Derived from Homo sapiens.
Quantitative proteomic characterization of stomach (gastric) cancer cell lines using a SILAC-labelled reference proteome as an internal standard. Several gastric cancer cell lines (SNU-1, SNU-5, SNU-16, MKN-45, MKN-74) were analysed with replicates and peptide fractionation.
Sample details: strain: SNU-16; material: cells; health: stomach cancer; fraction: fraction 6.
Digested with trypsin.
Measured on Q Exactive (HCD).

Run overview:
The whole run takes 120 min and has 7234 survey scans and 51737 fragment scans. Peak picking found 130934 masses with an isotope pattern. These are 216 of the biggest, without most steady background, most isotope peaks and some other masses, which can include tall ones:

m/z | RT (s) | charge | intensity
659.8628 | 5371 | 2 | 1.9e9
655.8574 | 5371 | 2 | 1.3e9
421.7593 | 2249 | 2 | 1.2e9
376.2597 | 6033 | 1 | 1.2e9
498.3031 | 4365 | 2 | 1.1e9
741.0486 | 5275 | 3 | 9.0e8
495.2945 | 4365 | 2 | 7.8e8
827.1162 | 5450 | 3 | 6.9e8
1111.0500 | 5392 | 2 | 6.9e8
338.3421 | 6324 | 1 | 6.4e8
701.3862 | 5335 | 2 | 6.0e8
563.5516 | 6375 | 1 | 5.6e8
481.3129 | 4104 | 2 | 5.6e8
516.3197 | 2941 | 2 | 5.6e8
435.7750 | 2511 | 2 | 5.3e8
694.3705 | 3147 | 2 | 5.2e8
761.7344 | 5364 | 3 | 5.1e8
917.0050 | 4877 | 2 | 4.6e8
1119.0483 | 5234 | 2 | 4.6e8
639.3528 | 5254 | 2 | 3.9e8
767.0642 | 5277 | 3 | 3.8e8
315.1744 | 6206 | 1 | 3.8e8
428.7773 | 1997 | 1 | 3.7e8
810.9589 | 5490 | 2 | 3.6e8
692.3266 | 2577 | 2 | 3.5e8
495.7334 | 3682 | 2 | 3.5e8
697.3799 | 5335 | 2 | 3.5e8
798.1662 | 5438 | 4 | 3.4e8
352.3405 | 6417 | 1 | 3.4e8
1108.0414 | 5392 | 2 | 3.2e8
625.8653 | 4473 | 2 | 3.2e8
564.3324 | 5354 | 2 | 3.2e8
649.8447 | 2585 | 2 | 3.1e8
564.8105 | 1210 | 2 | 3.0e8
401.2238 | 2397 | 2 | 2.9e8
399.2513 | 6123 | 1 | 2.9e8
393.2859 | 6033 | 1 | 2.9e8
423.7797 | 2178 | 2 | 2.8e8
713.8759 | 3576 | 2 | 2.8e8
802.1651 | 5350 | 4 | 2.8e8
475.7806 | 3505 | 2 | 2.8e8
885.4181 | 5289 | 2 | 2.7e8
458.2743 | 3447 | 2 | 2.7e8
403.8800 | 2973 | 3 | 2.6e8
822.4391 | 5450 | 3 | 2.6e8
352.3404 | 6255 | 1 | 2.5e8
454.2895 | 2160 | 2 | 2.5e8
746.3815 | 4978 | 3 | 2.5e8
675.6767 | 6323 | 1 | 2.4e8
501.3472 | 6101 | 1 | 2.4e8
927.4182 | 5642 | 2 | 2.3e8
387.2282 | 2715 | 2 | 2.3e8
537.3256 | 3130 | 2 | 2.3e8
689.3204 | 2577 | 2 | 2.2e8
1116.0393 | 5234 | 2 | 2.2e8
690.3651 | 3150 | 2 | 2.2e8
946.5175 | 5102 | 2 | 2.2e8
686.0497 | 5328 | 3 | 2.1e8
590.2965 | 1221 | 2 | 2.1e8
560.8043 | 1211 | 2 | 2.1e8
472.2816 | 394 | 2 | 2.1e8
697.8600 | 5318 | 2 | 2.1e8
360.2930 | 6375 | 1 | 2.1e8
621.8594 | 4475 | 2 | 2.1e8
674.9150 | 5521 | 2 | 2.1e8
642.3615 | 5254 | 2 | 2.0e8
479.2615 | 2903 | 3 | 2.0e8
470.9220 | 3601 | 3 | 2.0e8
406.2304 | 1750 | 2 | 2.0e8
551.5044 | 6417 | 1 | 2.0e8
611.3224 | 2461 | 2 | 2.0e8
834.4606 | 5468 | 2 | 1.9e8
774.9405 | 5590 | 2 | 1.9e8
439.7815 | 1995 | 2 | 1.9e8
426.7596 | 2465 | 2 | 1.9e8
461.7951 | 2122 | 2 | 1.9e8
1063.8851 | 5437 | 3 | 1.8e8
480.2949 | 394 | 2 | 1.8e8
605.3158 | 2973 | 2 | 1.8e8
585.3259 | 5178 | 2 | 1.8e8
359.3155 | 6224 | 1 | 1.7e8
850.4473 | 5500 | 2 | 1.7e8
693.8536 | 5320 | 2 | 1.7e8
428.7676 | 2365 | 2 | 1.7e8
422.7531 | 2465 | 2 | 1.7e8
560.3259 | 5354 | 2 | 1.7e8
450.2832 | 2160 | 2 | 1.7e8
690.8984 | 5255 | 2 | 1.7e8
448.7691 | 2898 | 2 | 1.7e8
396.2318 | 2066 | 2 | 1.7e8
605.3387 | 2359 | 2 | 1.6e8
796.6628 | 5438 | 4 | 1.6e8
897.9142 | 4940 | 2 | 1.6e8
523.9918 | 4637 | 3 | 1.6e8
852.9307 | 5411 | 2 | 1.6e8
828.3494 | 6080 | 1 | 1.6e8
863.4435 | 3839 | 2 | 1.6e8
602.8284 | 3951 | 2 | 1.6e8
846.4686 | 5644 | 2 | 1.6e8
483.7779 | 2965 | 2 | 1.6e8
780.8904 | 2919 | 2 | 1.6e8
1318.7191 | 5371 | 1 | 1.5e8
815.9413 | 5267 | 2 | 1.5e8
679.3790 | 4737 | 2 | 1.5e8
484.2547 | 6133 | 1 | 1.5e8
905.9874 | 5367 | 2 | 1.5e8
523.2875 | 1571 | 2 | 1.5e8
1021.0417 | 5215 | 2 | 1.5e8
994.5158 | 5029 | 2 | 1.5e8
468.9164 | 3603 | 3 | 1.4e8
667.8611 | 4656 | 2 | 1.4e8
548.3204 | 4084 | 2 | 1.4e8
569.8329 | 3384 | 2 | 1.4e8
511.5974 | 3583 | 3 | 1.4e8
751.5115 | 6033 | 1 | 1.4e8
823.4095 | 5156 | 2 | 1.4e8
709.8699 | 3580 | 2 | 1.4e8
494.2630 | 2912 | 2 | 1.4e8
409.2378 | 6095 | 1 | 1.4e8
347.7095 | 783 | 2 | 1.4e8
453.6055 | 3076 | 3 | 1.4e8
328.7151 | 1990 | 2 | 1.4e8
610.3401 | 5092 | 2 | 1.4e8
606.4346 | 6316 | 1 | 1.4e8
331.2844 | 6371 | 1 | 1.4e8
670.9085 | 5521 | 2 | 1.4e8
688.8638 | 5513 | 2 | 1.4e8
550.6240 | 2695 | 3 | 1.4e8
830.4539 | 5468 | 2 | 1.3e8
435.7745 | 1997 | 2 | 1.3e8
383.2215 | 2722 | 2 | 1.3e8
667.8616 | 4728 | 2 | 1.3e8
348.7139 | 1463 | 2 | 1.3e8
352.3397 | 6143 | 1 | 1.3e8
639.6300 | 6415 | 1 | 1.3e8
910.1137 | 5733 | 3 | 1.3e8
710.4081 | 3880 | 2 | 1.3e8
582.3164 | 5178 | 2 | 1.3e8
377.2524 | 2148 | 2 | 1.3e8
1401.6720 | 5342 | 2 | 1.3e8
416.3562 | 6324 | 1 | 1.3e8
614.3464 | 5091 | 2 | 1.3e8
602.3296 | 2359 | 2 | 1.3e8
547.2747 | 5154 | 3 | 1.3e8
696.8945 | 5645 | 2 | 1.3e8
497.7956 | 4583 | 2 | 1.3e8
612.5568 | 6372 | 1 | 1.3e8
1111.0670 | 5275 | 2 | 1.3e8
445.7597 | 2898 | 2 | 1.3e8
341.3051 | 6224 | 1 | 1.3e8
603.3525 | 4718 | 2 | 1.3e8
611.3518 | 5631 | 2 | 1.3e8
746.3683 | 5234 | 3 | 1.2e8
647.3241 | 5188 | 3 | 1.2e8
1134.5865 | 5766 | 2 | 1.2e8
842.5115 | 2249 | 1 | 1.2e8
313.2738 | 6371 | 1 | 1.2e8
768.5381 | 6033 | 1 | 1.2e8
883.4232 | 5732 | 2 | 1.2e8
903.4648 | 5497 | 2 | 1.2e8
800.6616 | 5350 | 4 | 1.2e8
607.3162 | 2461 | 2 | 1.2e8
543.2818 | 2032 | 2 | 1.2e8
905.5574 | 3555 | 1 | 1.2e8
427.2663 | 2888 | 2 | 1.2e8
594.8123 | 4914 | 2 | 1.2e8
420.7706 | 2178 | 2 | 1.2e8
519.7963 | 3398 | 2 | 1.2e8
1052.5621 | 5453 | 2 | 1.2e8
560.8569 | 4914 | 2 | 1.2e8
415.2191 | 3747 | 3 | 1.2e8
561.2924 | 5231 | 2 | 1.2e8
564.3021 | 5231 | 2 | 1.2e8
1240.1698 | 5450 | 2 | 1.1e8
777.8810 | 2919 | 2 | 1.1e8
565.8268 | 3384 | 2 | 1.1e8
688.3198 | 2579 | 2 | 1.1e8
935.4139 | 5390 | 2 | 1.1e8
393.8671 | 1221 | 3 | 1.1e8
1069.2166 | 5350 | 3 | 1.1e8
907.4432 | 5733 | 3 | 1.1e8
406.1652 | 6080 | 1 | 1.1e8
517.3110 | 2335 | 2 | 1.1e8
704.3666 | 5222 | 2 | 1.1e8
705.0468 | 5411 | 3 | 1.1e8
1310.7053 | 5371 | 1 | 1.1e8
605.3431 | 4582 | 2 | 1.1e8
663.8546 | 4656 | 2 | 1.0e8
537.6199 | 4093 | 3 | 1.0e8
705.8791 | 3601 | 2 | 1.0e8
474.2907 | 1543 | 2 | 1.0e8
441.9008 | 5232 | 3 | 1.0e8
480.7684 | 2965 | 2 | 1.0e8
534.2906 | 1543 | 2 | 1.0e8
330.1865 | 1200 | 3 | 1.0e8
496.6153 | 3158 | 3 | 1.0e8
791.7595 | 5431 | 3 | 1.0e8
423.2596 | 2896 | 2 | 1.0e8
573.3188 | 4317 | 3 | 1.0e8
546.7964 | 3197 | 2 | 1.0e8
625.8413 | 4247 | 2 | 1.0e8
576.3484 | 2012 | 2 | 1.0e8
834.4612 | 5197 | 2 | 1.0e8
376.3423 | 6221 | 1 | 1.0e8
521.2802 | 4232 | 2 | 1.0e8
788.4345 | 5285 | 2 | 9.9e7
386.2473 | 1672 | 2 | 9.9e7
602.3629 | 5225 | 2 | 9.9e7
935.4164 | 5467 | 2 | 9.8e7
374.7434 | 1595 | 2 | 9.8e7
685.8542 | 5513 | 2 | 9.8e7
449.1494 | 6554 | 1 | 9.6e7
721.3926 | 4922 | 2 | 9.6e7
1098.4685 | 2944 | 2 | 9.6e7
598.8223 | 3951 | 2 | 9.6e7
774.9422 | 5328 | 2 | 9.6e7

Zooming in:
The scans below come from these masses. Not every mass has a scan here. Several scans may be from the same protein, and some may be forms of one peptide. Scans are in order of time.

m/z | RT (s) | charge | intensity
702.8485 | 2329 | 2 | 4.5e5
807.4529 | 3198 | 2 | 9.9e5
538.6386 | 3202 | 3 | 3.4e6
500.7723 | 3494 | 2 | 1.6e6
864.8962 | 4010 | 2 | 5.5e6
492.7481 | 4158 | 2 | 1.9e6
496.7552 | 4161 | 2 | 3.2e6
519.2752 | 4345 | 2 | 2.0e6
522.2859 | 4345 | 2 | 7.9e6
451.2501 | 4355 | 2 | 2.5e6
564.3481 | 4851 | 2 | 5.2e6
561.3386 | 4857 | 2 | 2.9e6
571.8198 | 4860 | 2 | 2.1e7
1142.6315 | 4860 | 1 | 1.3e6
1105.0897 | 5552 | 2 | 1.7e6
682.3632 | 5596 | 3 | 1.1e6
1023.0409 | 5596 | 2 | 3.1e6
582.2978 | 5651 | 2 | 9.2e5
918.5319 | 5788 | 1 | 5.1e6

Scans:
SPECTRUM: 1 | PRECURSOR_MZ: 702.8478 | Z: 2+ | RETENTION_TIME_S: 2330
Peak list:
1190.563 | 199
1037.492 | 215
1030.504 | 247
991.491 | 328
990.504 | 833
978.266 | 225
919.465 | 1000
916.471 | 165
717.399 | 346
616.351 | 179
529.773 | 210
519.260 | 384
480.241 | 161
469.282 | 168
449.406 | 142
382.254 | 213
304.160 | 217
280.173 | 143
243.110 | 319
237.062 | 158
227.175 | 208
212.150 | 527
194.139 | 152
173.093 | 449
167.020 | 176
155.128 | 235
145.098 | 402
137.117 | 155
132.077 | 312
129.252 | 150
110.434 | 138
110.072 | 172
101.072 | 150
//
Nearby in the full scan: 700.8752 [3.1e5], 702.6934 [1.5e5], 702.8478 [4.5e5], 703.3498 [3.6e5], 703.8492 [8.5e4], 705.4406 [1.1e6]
Fragment ions: 101.072 Imm-Q, 137.117 y1-H2O, 145.098 a2, 155.128 y1, 173.093 b2, 194.139 y2-H2O, 212.150 y2, 243.110 NQ internal, 382.254 y4, 469.282 y5, 616.351 y6, 717.399 y7, 919.465 y9, 990.504 y10
Likeliest peptide: TANQASDTFSGIGK(+8.01) - 99%
From: Adipogenesis regulatory factor (ADIRF, Q15847)

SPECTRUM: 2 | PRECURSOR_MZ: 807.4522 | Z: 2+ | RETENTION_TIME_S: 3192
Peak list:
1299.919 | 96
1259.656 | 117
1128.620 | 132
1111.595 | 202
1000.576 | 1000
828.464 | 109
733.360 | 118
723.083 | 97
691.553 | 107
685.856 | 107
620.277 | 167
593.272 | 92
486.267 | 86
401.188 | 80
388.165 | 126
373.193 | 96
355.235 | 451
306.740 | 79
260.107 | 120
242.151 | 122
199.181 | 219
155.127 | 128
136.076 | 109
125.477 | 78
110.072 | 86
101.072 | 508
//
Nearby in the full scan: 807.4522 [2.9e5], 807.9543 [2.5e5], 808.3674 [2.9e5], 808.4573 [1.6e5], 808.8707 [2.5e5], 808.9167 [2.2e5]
Fragment ions: 101.072 Imm-Q, 110.072 Imm-H, 155.127 y1, 199.181 a2, 242.151 LQ internal, 260.107 QM internal, 355.235 b3, 373.193 LQM internal, 388.165 QMQ internal, 486.267 b4, 620.277 PAQHGE internal, 685.856 y12-NH3²⁺, 1000.576 y9, 1111.595 y10-NH3, 1128.620 y10, 1259.656 y11
Likeliest peptide: LLQMQPAQHGEIIK(+8.01) - 85%
From: AP-3 complex subunit beta-1 (AP3B1, O00203) (or a close relative)

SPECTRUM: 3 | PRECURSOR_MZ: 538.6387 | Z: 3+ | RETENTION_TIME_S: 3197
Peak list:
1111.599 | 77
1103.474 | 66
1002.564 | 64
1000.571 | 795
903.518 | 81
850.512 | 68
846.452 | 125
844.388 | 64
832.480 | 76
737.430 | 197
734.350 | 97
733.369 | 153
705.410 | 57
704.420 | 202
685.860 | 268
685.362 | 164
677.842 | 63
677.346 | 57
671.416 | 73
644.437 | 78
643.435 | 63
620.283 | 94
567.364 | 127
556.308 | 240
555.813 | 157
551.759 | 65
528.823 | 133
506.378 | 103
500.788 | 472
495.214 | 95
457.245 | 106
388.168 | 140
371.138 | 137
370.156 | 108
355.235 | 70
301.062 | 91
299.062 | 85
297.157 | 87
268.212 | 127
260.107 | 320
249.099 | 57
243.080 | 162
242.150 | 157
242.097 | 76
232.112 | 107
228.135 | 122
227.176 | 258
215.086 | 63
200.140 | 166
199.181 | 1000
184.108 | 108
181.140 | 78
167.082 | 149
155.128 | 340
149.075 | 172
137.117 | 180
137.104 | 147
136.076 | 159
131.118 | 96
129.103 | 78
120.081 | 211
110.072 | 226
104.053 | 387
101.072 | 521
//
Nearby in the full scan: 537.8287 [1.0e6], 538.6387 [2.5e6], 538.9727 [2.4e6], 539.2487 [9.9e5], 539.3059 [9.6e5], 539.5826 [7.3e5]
The same neutral mass as scan 2, at another charge and at about the same time. Recurring here: that scan's b3, y1 and y9.
Fragment ions: 101.072 Imm-Q, 104.053 Imm-M, 110.072 Imm-H, 137.117 y1-H2O, 155.128 y1, 199.181 a2, 227.176 b2, 232.112 QM-CO internal, 242.150 LQ internal, 260.107 QM internal, 268.212 y2, 297.157 QPA internal, 355.235 b3, 388.168 QMQ internal, 500.788 y9²⁺, 555.813 y10-H2O²⁺, 556.308 y10-NH3²⁺, 567.364 y5, 620.283 PAQHGE internal, 685.362 y12-H2O²⁺, 685.860 y12-NH3²⁺, 704.420 y6, 832.480 y7, 903.518 y8, 1000.571 y9, 1111.599 y10-NH3
Likeliest peptide: LLQMQPAQHGEIIK(+8.01) - 99%
From: AP-3 complex subunit beta-1 (AP3B1, O00203) (or a close relative)

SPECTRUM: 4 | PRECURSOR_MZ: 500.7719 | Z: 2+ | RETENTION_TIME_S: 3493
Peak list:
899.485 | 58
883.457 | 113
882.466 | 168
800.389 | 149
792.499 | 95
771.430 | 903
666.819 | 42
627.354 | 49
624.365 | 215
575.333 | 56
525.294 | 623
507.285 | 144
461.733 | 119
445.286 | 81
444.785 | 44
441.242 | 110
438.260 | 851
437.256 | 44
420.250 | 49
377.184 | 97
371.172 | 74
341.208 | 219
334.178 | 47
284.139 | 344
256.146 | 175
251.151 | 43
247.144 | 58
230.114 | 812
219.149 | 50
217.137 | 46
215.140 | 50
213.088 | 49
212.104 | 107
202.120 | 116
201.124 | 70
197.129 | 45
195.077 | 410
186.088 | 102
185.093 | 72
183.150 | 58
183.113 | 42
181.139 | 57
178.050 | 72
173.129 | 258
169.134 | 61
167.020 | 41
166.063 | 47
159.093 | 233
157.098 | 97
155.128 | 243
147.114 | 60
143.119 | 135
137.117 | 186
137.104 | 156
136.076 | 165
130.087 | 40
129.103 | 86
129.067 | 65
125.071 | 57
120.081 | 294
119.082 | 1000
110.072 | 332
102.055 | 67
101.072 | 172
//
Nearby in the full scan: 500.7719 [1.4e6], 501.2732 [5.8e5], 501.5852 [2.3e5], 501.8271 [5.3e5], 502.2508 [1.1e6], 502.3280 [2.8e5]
Fragment ions: 101.072 Imm-Q, 120.081 Imm-F, 137.117 y1-H2O, 155.128 y1, 157.098 SP-CO internal, 159.093 Imm-W, 185.093 SP internal, 202.120 a2, 212.104 b2-H2O, 213.088 b2-NH3, 219.149 FV-CO internal, 230.114 b2, 247.144 FV internal, 256.146 PW-CO internal, 284.139 PW internal, 334.178 FVS internal, 341.208 y2, 371.172 SPW internal, 377.184 b3, 420.250 y3-H2O, 438.260 y3, 441.242 y7-H2O²⁺, 507.285 y4-H2O, 525.294 y4, 624.365 y5, 771.430 y6, 882.466 y7-NH3, 899.485 y7
Likeliest peptide: TQFVSPWK(+8.01) - 99%
From: AP-3 complex subunit beta-1 (AP3B1, O00203)

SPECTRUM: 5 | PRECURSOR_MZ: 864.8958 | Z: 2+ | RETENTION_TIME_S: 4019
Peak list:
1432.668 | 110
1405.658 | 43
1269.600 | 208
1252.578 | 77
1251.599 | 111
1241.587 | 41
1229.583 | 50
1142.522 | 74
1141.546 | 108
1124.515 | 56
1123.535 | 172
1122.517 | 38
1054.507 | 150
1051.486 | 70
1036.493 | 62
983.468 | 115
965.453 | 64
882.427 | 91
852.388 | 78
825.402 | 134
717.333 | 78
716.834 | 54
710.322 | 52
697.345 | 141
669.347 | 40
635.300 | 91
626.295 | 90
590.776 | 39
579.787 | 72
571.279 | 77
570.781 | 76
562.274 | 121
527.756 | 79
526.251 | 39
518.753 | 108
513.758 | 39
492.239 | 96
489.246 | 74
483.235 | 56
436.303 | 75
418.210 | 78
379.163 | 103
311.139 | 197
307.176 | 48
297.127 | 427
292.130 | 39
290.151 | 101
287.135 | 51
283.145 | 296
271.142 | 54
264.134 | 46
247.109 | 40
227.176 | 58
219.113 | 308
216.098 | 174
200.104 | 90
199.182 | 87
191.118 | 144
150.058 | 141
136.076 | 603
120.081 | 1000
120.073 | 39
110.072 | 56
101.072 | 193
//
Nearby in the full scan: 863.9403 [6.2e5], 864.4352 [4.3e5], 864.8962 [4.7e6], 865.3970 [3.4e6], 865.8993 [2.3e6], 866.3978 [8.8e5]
Fragment ions: 101.072 Imm-Q, 110.072 Imm-H, 120.081 Imm-F, 136.076 Imm-Y, 150.058 y1, 191.118 a2, 200.104 AQ internal, 216.098 SQ internal, 219.113 b2, 264.134 QY-CO internal, 271.142 AAQ internal, 283.145 YF-CO internal, 287.135 QGT internal, 290.151 b3, 292.130 QY internal, 297.127 y2, 311.139 YF internal, 379.163 SQY internal, 418.210 b4, 483.235 b10-H2O²⁺, 489.246 b5, 492.239 b10²⁺, 518.753 b11-H2O²⁺, 527.756 b11²⁺, 562.274 b12-H2O²⁺, 571.279 b12²⁺, 626.295 b13-H2O²⁺, 635.300 b13²⁺, 669.347 a7, 697.345 b7, 716.834 b14²⁺, 717.333 b14²⁺ 13C, 825.402 b8, 882.427 b9, 965.453 b10-H2O, 983.468 b10, 1036.493 b11-H2O, 1054.507 b11, 1123.535 b12-H2O, 1124.515 b12-NH3, 1141.546 b12, 1251.599 b13-H2O, 1252.578 b13-NH3, 1269.600 b13, 1432.668 b14
Likeliest peptide: FAAQAAHQGTASQYFM - 98%
From: Copine-1 (CPNE1, Q99829)

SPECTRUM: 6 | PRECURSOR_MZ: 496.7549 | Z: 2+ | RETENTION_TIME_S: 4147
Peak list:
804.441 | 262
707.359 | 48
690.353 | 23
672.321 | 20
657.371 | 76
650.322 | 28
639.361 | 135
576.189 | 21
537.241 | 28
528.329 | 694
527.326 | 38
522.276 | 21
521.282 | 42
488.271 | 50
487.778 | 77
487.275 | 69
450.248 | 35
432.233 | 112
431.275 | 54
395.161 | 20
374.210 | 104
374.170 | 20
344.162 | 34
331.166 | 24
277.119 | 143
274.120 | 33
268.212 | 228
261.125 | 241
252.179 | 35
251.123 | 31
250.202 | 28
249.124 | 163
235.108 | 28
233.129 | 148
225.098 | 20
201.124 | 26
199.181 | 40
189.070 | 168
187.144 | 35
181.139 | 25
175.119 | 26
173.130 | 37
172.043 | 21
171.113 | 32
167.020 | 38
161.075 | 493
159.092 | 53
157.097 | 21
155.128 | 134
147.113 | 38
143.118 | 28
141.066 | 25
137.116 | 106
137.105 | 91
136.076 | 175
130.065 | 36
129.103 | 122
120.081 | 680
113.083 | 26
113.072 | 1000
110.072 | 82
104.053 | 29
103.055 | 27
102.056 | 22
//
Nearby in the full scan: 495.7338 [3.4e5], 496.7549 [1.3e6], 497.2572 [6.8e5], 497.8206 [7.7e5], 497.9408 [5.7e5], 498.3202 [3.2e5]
Fragment ions: 102.056 Imm-E, 104.053 Imm-M, 120.081 Imm-F, 136.076 Imm-Y, 137.116 y1-H2O, 155.128 y1, 161.075 a2, 189.070 b2, 233.129 PY-CO internal, 249.124 FE-CO internal, 250.202 y2-H2O, 261.125 PY internal, 268.212 y2, 277.119 FE internal, 374.170 FEP internal, 374.210 PYL internal, 431.275 y3, 528.329 y4, 639.361 y5-H2O, 657.371 y5, 804.441 y6
Likeliest peptide: GMFEPYLK(+8.01) - 99%
From: AP-3 complex subunit beta-1 (AP3B1, O00203) (or a close relative)

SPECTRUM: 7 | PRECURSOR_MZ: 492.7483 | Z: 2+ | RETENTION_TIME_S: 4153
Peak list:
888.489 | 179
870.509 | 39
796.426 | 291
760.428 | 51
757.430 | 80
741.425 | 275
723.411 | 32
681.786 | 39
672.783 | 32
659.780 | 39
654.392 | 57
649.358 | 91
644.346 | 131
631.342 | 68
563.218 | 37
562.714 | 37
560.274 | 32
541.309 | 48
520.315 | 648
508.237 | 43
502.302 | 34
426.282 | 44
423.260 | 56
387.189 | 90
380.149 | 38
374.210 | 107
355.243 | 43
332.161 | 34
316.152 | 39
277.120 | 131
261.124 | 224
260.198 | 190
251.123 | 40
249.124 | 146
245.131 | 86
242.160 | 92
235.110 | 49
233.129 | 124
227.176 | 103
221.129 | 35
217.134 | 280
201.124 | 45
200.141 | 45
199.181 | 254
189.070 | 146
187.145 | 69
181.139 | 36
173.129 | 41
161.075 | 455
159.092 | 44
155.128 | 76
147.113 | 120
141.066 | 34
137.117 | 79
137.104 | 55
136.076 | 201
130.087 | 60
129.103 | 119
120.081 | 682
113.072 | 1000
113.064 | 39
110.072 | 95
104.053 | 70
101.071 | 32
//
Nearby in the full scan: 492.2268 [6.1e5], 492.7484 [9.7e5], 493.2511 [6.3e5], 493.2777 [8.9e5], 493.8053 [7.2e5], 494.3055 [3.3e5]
Compared with scan 6, the neutral mass is about 8.01 Da lighter. The peaks in common include that scan's b2. Moved by the same mass: scan 6's y1 to 147.113, y2 to 260.198, y3 to 423.260, y4 to 520.315, y5 to 649.358.
Fragment ions: 104.053 Imm-M, 120.081 Imm-F, 129.103 y1-H2O, 130.087 y1-NH3, 136.076 Imm-Y, 147.113 y1, 161.075 a2, 189.070 b2, 260.198 y2, 374.210 PYL internal, 423.260 y3, 502.302 y4-H2O, 520.315 y4, 631.342 y5-H2O, 649.358 y5, 796.426 y6
Likeliest peptide: GMFEPYLK - 99%
From: AP-3 complex subunit beta-1 (AP3B1, O00203) (or a close relative)

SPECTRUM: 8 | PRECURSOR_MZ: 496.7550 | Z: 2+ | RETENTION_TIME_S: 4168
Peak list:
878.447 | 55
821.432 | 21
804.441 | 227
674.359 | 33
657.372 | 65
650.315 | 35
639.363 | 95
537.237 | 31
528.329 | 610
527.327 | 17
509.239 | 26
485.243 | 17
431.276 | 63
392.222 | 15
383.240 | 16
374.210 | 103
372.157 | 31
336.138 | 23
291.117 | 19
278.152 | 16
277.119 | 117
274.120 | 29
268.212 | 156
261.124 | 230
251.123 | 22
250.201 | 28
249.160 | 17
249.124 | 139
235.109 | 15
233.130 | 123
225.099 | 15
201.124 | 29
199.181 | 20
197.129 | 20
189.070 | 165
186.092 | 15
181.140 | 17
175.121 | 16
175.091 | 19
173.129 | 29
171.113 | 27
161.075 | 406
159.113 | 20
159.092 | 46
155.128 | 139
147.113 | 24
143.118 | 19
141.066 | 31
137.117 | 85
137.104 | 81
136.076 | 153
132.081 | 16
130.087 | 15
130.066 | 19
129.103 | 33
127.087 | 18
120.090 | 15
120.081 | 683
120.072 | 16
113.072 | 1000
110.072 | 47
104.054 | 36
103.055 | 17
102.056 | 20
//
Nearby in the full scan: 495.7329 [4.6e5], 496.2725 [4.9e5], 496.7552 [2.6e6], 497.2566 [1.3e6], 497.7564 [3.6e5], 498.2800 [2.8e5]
Same precursor as scan 6 and at about the same time. Recurring here: scan 6's b2, y1, y2, y3, y4, y5 and y6.
Fragment ions: 102.056 Imm-E, 104.054 Imm-M, 120.081 Imm-F, 136.076 Imm-Y, 137.117 y1-H2O, 155.128 y1, 161.075 a2, 189.070 b2, 233.130 PY-CO internal, 249.124 FE-CO internal, 250.201 y2-H2O, 261.124 PY internal, 268.212 y2, 277.119 FE internal, 336.138 b3, 374.210 PYL internal, 431.276 y3, 528.329 y4, 537.237 FEPY internal, 639.363 y5-H2O, 657.372 y5, 804.441 y6
Likeliest peptide: GMFEPYLK(+8.01) - 99%
From: AP-3 complex subunit beta-1 (AP3B1, O00203) (or a close relative)

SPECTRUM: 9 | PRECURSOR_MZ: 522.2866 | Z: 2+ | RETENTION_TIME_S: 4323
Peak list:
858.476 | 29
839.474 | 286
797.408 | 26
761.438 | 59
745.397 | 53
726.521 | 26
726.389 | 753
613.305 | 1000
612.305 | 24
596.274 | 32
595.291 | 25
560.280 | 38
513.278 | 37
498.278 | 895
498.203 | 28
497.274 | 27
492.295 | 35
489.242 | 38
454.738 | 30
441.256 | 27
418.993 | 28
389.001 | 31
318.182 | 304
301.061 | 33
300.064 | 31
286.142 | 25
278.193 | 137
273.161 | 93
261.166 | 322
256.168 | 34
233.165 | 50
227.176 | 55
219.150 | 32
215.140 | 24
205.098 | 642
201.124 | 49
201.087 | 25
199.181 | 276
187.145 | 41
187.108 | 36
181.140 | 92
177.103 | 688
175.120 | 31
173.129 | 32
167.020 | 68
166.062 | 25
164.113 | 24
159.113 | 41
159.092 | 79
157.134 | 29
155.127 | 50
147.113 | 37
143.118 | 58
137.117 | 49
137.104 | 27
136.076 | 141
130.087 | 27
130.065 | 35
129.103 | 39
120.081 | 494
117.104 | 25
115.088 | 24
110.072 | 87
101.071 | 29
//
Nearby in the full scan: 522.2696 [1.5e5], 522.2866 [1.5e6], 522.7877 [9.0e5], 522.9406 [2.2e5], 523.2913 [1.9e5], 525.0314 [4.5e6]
Fragment ions: 120.081 Imm-F, 136.076 Imm-Y, 164.113 y1-NH3, 177.103 a2, 181.140 y1, 199.181 LI-CO internal, 205.098 b2, 227.176 LI internal, 261.166 y2-NH3, 278.193 y2, 286.142 IDG internal, 318.182 b3, 441.256 y3, 498.278 y4, 513.278 parent-H2O²⁺, 595.291 y5-H2O, 596.274 y5-NH3, 613.305 y5, 726.389 y6, 839.474 y7
Likeliest peptide: GFLIDGYPR(+6.02) - 99%
From: Adenylate kinase isoenzyme 1 (AK1, P00568) (or a close relative)

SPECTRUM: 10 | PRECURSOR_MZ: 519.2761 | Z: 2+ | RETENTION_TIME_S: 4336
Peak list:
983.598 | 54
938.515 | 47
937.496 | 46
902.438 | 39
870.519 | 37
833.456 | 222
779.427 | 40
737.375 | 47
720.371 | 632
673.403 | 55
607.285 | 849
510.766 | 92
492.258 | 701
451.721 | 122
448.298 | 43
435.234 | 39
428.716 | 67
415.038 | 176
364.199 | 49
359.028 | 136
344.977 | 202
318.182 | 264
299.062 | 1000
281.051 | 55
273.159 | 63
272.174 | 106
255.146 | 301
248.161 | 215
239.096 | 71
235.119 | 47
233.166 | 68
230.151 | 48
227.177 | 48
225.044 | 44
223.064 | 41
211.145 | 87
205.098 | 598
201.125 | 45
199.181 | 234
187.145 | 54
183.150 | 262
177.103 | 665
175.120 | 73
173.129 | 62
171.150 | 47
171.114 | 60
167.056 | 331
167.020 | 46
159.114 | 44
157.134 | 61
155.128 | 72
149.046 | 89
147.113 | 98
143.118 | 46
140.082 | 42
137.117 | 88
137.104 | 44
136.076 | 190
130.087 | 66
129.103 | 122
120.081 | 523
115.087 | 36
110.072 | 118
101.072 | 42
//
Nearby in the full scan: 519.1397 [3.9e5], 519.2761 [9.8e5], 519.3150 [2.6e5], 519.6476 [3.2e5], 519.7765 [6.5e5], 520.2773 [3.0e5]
Relative to scan 9, this peptide measures about 6.02 Da lighter. The peaks in common include that scan's b2 and b3. Moved by the same mass: scan 9's y1 to 175.120, y2 to 272.174, y3 to 435.234, y4 to 492.258, y5 to 607.285.
Fragment ions: 120.081 Imm-F, 136.076 Imm-Y, 175.120 y1, 177.103 a2, 199.181 LI-CO internal, 205.098 b2, 227.177 LI internal, 255.146 y2-NH3, 272.174 y2, 318.182 b3, 435.234 y3, 492.258 y4, 510.766 parent-NH3²⁺, 607.285 y5, 720.371 y6, 833.456 y7
Likeliest peptide: GFLIDGYPR - 99%
From: Adenylate kinase isoenzyme 1 (AK1, P00568) (or a close relative)

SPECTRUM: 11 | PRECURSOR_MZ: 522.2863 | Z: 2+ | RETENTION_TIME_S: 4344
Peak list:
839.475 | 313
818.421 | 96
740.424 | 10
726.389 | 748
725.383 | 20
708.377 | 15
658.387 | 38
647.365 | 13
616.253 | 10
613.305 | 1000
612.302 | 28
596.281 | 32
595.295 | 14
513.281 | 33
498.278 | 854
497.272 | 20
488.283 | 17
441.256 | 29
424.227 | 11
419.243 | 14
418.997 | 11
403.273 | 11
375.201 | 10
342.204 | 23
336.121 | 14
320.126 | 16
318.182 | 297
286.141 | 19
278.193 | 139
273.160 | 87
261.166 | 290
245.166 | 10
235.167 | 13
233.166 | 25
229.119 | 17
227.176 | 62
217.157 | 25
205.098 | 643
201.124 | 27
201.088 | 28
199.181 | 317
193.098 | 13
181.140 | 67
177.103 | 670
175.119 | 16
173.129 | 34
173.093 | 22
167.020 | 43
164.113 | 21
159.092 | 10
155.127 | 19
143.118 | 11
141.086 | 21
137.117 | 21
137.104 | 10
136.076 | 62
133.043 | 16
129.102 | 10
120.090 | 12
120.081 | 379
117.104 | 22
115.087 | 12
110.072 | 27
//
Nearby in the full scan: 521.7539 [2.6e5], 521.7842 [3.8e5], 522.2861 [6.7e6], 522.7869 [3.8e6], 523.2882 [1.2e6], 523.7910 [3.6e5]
Same precursor as scan 9 and at about the same time. Recurring here: that scan's b3, y1, y2, y3, y4, y5, y6 and y7.
Fragment ions: 120.081 Imm-F, 136.076 Imm-Y, 164.113 y1-NH3, 177.103 a2, 181.140 y1, 199.181 LI-CO internal, 201.124 ID-CO internal, 205.098 b2, 227.176 LI internal, 229.119 ID internal, 261.166 y2-NH3, 278.193 y2, 286.141 IDG internal, 318.182 b3, 336.121 DGY internal, 342.204 LID internal, 424.227 y3-NH3, 441.256 y3, 498.278 y4, 513.281 parent-H2O²⁺, 595.295 y5-H2O, 596.281 y5-NH3, 613.305 y5, 708.377 y6-H2O, 726.389 y6, 839.475 y7
Likeliest peptide: GFLIDGYPR(+6.02) - 99%
From: Adenylate kinase isoenzyme 1 (AK1, P00568) (or a close relative)

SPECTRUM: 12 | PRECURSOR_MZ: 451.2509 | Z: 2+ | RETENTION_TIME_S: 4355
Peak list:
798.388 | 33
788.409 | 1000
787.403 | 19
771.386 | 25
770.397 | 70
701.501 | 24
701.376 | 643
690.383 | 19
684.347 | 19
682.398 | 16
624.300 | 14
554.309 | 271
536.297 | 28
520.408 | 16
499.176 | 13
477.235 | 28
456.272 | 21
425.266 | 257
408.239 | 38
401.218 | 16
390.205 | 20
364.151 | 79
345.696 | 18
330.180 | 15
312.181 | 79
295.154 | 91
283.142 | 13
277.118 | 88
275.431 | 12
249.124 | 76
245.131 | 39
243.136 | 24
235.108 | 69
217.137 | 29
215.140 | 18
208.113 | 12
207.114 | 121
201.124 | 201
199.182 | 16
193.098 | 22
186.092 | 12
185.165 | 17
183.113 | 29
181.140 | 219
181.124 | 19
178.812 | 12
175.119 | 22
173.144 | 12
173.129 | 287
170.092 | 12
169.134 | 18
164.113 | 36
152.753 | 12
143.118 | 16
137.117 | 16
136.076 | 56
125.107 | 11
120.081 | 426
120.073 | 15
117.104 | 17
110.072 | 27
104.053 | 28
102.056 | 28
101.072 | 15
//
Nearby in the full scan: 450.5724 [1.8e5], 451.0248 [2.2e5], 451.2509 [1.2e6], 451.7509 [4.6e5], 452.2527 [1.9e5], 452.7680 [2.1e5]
Fragment ions: 102.056 Imm-E, 104.053 Imm-M, 120.081 Imm-F, 164.113 y1-NH3, 173.129 a2, 181.140 y1, 183.113 b2-H2O, 201.124 b2, 207.114 SF-CO internal, 215.140 EL-CO internal, 217.137 LM-CO internal, 235.108 SF internal, 243.136 EL internal, 245.131 LM internal, 249.124 FE-CO internal, 277.118 FE internal, 295.154 y2-NH3, 312.181 y2, 330.180 b3-H2O, 364.151 SFE internal, 390.205 FEL internal, 408.239 y3-NH3, 425.266 y3, 477.235 b4, 536.297 y4-H2O, 554.309 y4, 684.347 y5-NH3, 701.376 y5, 770.397 y6-H2O, 771.386 y6-NH3, 788.409 y6
Likeliest peptide: ISFELMR(+6.02) - 99%
From: E3 ubiquitin-protein ligase CHIP (STUB1, Q9UNE7)

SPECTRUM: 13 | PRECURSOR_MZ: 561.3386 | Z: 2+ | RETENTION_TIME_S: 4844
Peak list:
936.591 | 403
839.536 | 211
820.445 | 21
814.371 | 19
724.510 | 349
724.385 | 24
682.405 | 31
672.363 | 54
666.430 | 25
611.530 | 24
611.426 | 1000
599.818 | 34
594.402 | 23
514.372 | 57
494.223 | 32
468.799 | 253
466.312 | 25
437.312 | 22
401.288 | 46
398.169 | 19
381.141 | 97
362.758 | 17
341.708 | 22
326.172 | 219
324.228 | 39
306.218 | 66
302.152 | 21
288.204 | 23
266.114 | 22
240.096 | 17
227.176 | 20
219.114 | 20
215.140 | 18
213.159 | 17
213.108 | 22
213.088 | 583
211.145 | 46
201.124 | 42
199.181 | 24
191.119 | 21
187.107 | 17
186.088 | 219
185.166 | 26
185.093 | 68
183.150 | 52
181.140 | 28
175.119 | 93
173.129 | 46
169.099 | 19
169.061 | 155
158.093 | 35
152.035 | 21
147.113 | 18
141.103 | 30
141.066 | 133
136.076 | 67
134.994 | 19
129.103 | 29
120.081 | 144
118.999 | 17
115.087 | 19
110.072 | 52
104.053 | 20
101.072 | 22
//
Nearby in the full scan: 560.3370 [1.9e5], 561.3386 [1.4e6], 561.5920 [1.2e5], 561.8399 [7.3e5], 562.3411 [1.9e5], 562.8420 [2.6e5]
Fragment ions: 158.093 a2, 169.061 b2-NH3, 175.119 y1, 183.150 LP-CO internal, 185.093 PD-CO internal, 186.088 b2, 199.181 IL-CO internal, 211.145 LP internal, 213.088 PD internal, 227.176 IL internal, 266.114 b3-NH3, 288.204 y2, 306.218 y5²⁺, 324.228 LPI internal, 326.172 PDL internal, 362.758 y6²⁺, 381.141 b4-NH3, 398.169 b4, 401.288 y3, 437.312 LPIL internal, 468.799 y8²⁺, 494.223 b5-NH3, 514.372 y4, 594.402 y5-NH3, 611.426 y5, 724.510 y6, 839.536 y7, 936.591 y8
Likeliest peptide: ANPDLPILIR - 99%
From: NADH dehydrogenase [ubiquinone] 1 alpha subcomplex subunit 2 (NDUFA2, O43678)

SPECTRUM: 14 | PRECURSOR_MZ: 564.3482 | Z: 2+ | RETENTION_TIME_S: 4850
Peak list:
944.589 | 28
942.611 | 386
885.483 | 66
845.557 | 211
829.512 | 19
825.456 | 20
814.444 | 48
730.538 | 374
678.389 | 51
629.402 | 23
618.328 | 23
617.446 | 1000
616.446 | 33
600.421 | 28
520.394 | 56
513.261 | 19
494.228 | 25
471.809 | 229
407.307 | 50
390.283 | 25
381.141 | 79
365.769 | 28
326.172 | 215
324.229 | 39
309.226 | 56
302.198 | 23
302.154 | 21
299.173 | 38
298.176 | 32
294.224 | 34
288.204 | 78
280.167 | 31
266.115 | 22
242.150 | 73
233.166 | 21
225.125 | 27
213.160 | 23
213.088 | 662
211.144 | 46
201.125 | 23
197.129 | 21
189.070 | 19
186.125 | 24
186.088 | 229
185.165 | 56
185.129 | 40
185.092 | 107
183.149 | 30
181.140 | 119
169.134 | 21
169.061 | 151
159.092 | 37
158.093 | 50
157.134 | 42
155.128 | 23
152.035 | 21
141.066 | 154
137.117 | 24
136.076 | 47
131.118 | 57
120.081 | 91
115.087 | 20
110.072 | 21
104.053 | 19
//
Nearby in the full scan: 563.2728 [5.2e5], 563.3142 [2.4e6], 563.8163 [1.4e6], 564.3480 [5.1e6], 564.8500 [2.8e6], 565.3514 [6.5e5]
Relative to scan 13, the neutral mass is about 6.02 Da heavier. The peaks in common include that scan's b2. Shifted by that mass: that scan's y1 to 181.140, y2 to 294.224, y3 to 407.307, y4 to 520.394, y5 to 617.446.
Fragment ions: 158.093 a2, 169.061 b2-NH3, 181.140 y1, 183.149 LP-CO internal, 185.092 PD-CO internal, 186.088 b2, 211.144 LP internal, 213.088 PD internal, 266.115 b3-NH3, 294.224 y2, 309.226 y5²⁺, 324.229 LPI internal, 326.172 PDL internal, 365.769 y6²⁺, 381.141 b4-NH3, 390.283 y3-NH3, 407.307 y3, 471.809 y8²⁺, 494.228 b5-NH3, 520.394 y4, 600.421 y5-NH3, 617.446 y5, 845.557 y7, 942.611 y8
Likeliest peptide: ANPDLPILIR(+6.02) - 99%
From: NADH dehydrogenase [ubiquinone] 1 alpha subcomplex subunit 2 (NDUFA2, O43678)

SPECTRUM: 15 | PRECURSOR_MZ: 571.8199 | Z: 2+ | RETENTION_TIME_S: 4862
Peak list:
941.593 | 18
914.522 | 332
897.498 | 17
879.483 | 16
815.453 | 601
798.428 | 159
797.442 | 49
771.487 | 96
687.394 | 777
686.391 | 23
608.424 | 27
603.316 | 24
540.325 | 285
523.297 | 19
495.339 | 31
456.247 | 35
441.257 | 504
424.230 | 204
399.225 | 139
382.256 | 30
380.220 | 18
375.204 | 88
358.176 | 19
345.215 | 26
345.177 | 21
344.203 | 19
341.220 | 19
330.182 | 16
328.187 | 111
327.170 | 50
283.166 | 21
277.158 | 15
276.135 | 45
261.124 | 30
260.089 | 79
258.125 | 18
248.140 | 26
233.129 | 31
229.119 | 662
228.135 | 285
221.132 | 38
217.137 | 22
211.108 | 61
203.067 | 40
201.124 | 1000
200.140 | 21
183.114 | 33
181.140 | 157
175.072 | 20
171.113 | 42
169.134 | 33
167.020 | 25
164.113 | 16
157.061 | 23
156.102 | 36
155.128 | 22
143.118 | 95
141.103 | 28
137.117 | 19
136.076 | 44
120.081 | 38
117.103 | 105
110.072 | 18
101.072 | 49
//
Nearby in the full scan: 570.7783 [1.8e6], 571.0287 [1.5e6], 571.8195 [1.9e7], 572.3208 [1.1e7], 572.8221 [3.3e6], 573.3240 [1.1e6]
Fragment ions: 101.072 Imm-Q, 120.081 Imm-F, 136.076 Imm-Y, 164.113 y1-NH3, 181.140 y1, 200.140 VQ-CO internal, 201.124 a2, 211.108 b2-H2O, 228.135 VQ internal, 229.119 b2, 233.129 PY-CO internal, 248.140 QF-CO internal, 261.124 PY internal, 276.135 QF internal, 328.187 b3, 341.220 IVQ internal, 344.203 y2, 375.204 VQF internal, 424.230 y3-NH3, 441.257 y3, 456.247 b4, 523.297 y4-NH3, 540.325 y4, 603.316 b5, 687.394 y5, 798.428 y6-NH3, 815.453 y6, 897.498 y7-NH3, 914.522 y7
Likeliest peptide: DIVQFVPYR(+6.02) - 99%
From: Copine-1 (CPNE1, Q99829)

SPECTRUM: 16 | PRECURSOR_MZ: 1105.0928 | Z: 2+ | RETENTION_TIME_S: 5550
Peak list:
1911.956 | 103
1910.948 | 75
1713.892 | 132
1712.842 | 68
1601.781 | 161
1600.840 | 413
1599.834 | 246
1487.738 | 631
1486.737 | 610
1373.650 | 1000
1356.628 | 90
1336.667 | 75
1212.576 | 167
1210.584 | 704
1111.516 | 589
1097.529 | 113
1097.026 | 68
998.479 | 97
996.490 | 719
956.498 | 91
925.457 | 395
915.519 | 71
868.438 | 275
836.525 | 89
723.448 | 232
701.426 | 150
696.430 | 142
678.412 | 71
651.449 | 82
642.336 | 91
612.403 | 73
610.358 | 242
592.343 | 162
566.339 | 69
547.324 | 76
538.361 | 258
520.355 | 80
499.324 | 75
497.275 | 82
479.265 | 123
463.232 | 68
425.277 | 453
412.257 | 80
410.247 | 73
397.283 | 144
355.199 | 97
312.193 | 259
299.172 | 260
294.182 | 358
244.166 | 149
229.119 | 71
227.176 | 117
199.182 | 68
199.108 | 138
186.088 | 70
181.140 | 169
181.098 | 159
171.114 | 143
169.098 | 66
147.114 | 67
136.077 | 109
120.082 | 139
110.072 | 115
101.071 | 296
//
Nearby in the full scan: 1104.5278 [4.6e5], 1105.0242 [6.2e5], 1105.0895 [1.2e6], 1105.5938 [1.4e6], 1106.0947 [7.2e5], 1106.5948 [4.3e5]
Fragment ions: 101.071 Imm-Q, 136.077 Imm-Y, 171.114 b2, 181.098 PT-H2O internal, 181.140 y1, 186.088 GQ internal, 199.108 PT internal, 199.182 LL-CO internal, 227.176 LL internal, 294.182 PTL-H2O internal, 299.172 b3, 312.193 PTL internal, 410.247 y3, 425.277 PTLL internal, 479.265 b5-H2O, 497.275 b5, 538.361 PTLLL internal, 592.343 b6-H2O, 610.358 b6, 642.336 y5, 701.426 PTLLLY internal, 723.448 b7, 836.525 b8, 868.438 y7, 925.457 y8, 996.490 y9, 1111.516 y10, 1210.584 y11, 1356.628 y12-NH3, 1373.650 y12, 1486.737 y13, 1487.738 y13 13C, 1599.834 y14, 1600.840 y14 13C
Likeliest peptide: IGQPTLLLYVDAGPETMTQR(+6.02) - 99%
From: Adenylate kinase isoenzyme 1 (AK1, P00568)

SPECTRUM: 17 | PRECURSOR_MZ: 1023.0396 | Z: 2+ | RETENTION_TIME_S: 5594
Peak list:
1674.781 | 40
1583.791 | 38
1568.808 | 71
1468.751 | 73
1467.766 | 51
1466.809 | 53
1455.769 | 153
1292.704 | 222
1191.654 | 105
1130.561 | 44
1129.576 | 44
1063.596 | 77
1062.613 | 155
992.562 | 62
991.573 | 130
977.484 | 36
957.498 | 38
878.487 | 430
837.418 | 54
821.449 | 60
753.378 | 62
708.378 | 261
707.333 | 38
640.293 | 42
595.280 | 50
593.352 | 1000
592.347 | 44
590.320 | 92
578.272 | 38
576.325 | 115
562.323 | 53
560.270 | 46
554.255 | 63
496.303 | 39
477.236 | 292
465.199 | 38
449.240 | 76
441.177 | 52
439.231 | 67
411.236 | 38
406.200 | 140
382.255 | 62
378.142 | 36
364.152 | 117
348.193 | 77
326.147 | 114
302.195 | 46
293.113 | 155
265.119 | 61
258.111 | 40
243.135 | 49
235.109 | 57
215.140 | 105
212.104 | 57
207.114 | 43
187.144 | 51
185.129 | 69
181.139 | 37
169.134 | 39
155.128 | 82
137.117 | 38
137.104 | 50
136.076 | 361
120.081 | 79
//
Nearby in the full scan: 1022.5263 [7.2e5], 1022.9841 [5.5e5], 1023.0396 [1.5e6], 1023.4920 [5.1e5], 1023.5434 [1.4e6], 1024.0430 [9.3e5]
Fragment ions: 136.076 Imm-Y, 137.117 y1-H2O, 155.128 y1, 185.129 b2, 207.114 AY-CO internal, 212.104 PN internal, 215.140 EL-CO internal, 235.109 AY internal, 243.135 EL internal, 265.119 YT internal, 293.113 YE internal, 326.147 PNN internal, 348.193 b3, 364.152 AYE internal, 382.255 y3, 406.200 YEL internal, 439.231 PNNI internal, 441.177 DPNN internal, 449.240 a4, 465.199 YTEA internal, 477.236 b4, 496.303 y4, 562.323 a5, 576.325 y5-NH3, 590.320 b5, 593.352 y5, 708.378 y6, 753.378 b6, 878.487 y8, 957.498 y17-H2O²⁺, 991.573 y9, 1062.613 y10, 1191.654 y11, 1292.704 y12, 1455.769 y13
Likeliest peptide: LAYELYTEALGIDPNNIK(+8.01) - 99%
From: DnaJ homolog subfamily C member 7 (DNAJC7, Q99615)

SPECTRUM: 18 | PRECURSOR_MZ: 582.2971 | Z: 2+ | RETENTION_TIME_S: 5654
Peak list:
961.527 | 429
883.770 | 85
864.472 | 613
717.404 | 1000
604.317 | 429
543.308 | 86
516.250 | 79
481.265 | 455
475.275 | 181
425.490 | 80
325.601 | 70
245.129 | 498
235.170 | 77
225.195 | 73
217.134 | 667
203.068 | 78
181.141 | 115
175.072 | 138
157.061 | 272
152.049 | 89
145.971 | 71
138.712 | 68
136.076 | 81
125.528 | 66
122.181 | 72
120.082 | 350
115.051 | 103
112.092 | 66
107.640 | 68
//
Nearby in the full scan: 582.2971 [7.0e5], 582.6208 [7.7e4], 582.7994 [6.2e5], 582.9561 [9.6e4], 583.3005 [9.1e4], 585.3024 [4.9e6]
Fragment ions: 120.082 Imm-F, 175.072 a2, 181.141 y1, 203.068 b2, 217.134 PF-CO internal, 245.129 PF internal, 475.275 y3, 481.265 y7²⁺, 604.317 y4, 717.404 y5, 864.472 y6, 961.527 y7
Likeliest peptide: SDPFLEFFR(+6.02) - 99%
From: Copine-1 (CPNE1, Q99829)

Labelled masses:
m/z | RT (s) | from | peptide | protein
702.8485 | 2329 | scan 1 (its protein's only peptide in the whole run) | TANQASDTFSGIGK(+8.01) | ADIRF (rests on one peptide)
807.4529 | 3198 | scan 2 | LLQMQPAQHGEIIK(+8.01) | AP3B1 (or a close relative)
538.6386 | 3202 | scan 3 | LLQMQPAQHGEIIK(+8.01) | AP3B1 (or a close relative)
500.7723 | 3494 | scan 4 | TQFVSPWK(+8.01) | AP3B1
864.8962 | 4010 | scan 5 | FAAQAAHQGTASQYFM | CPNE1
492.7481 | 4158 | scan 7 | GMFEPYLK | AP3B1 (or a close relative)
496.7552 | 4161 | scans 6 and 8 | GMFEPYLK(+8.01) | AP3B1 (or a close relative)
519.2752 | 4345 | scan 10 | GFLIDGYPR | AK1 (or a close relative)
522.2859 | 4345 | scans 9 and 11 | GFLIDGYPR(+6.02) | AK1 (or a close relative)
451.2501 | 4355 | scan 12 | ISFELMR(+6.02) | STUB1
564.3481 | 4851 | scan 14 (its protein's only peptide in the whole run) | ANPDLPILIR(+6.02) | NDUFA2 (rests on one peptide)
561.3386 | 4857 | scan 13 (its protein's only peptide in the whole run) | ANPDLPILIR | NDUFA2 (rests on one peptide)
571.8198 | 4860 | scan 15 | DIVQFVPYR(+6.02) | CPNE1
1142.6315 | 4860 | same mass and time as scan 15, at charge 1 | DIVQFVPYR(+6.02) | CPNE1
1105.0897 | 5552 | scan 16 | IGQPTLLLYVDAGPETMTQR(+6.02) | AK1
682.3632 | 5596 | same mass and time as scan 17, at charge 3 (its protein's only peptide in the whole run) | LAYELYTEALGIDPNNIK(+8.01) | DNAJC7 (rests on one peptide)
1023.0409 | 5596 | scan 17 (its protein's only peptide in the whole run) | LAYELYTEALGIDPNNIK(+8.01) | DNAJC7 (rests on one peptide)
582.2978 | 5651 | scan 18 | SDPFLEFFR(+6.02) | CPNE1
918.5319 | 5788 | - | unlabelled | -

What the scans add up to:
- Scans 2, 3, 4, 6, 7 and 8: 3 peptides of AP-3 complex subunit beta-1 (AP3B1, O00203). These scans cover residues 254-261, 366-373 and 468-481 of its 1094 residues. 2 of the peptides could also come from a close relative.
- Scans 5, 15 and 18: 3 peptides of Copine-1 (CPNE1, Q99829). These scans cover residues 158-166, 401-416 and 479-487 of its 537 residues.
- Scans 9, 10, 11 and 16: 2 peptides of Adenylate kinase isoenzyme 1 (AK1, P00568). These scans cover residues 89-97 and 109-128 of its 194 residues. 1 of the peptides could also come from a close relative.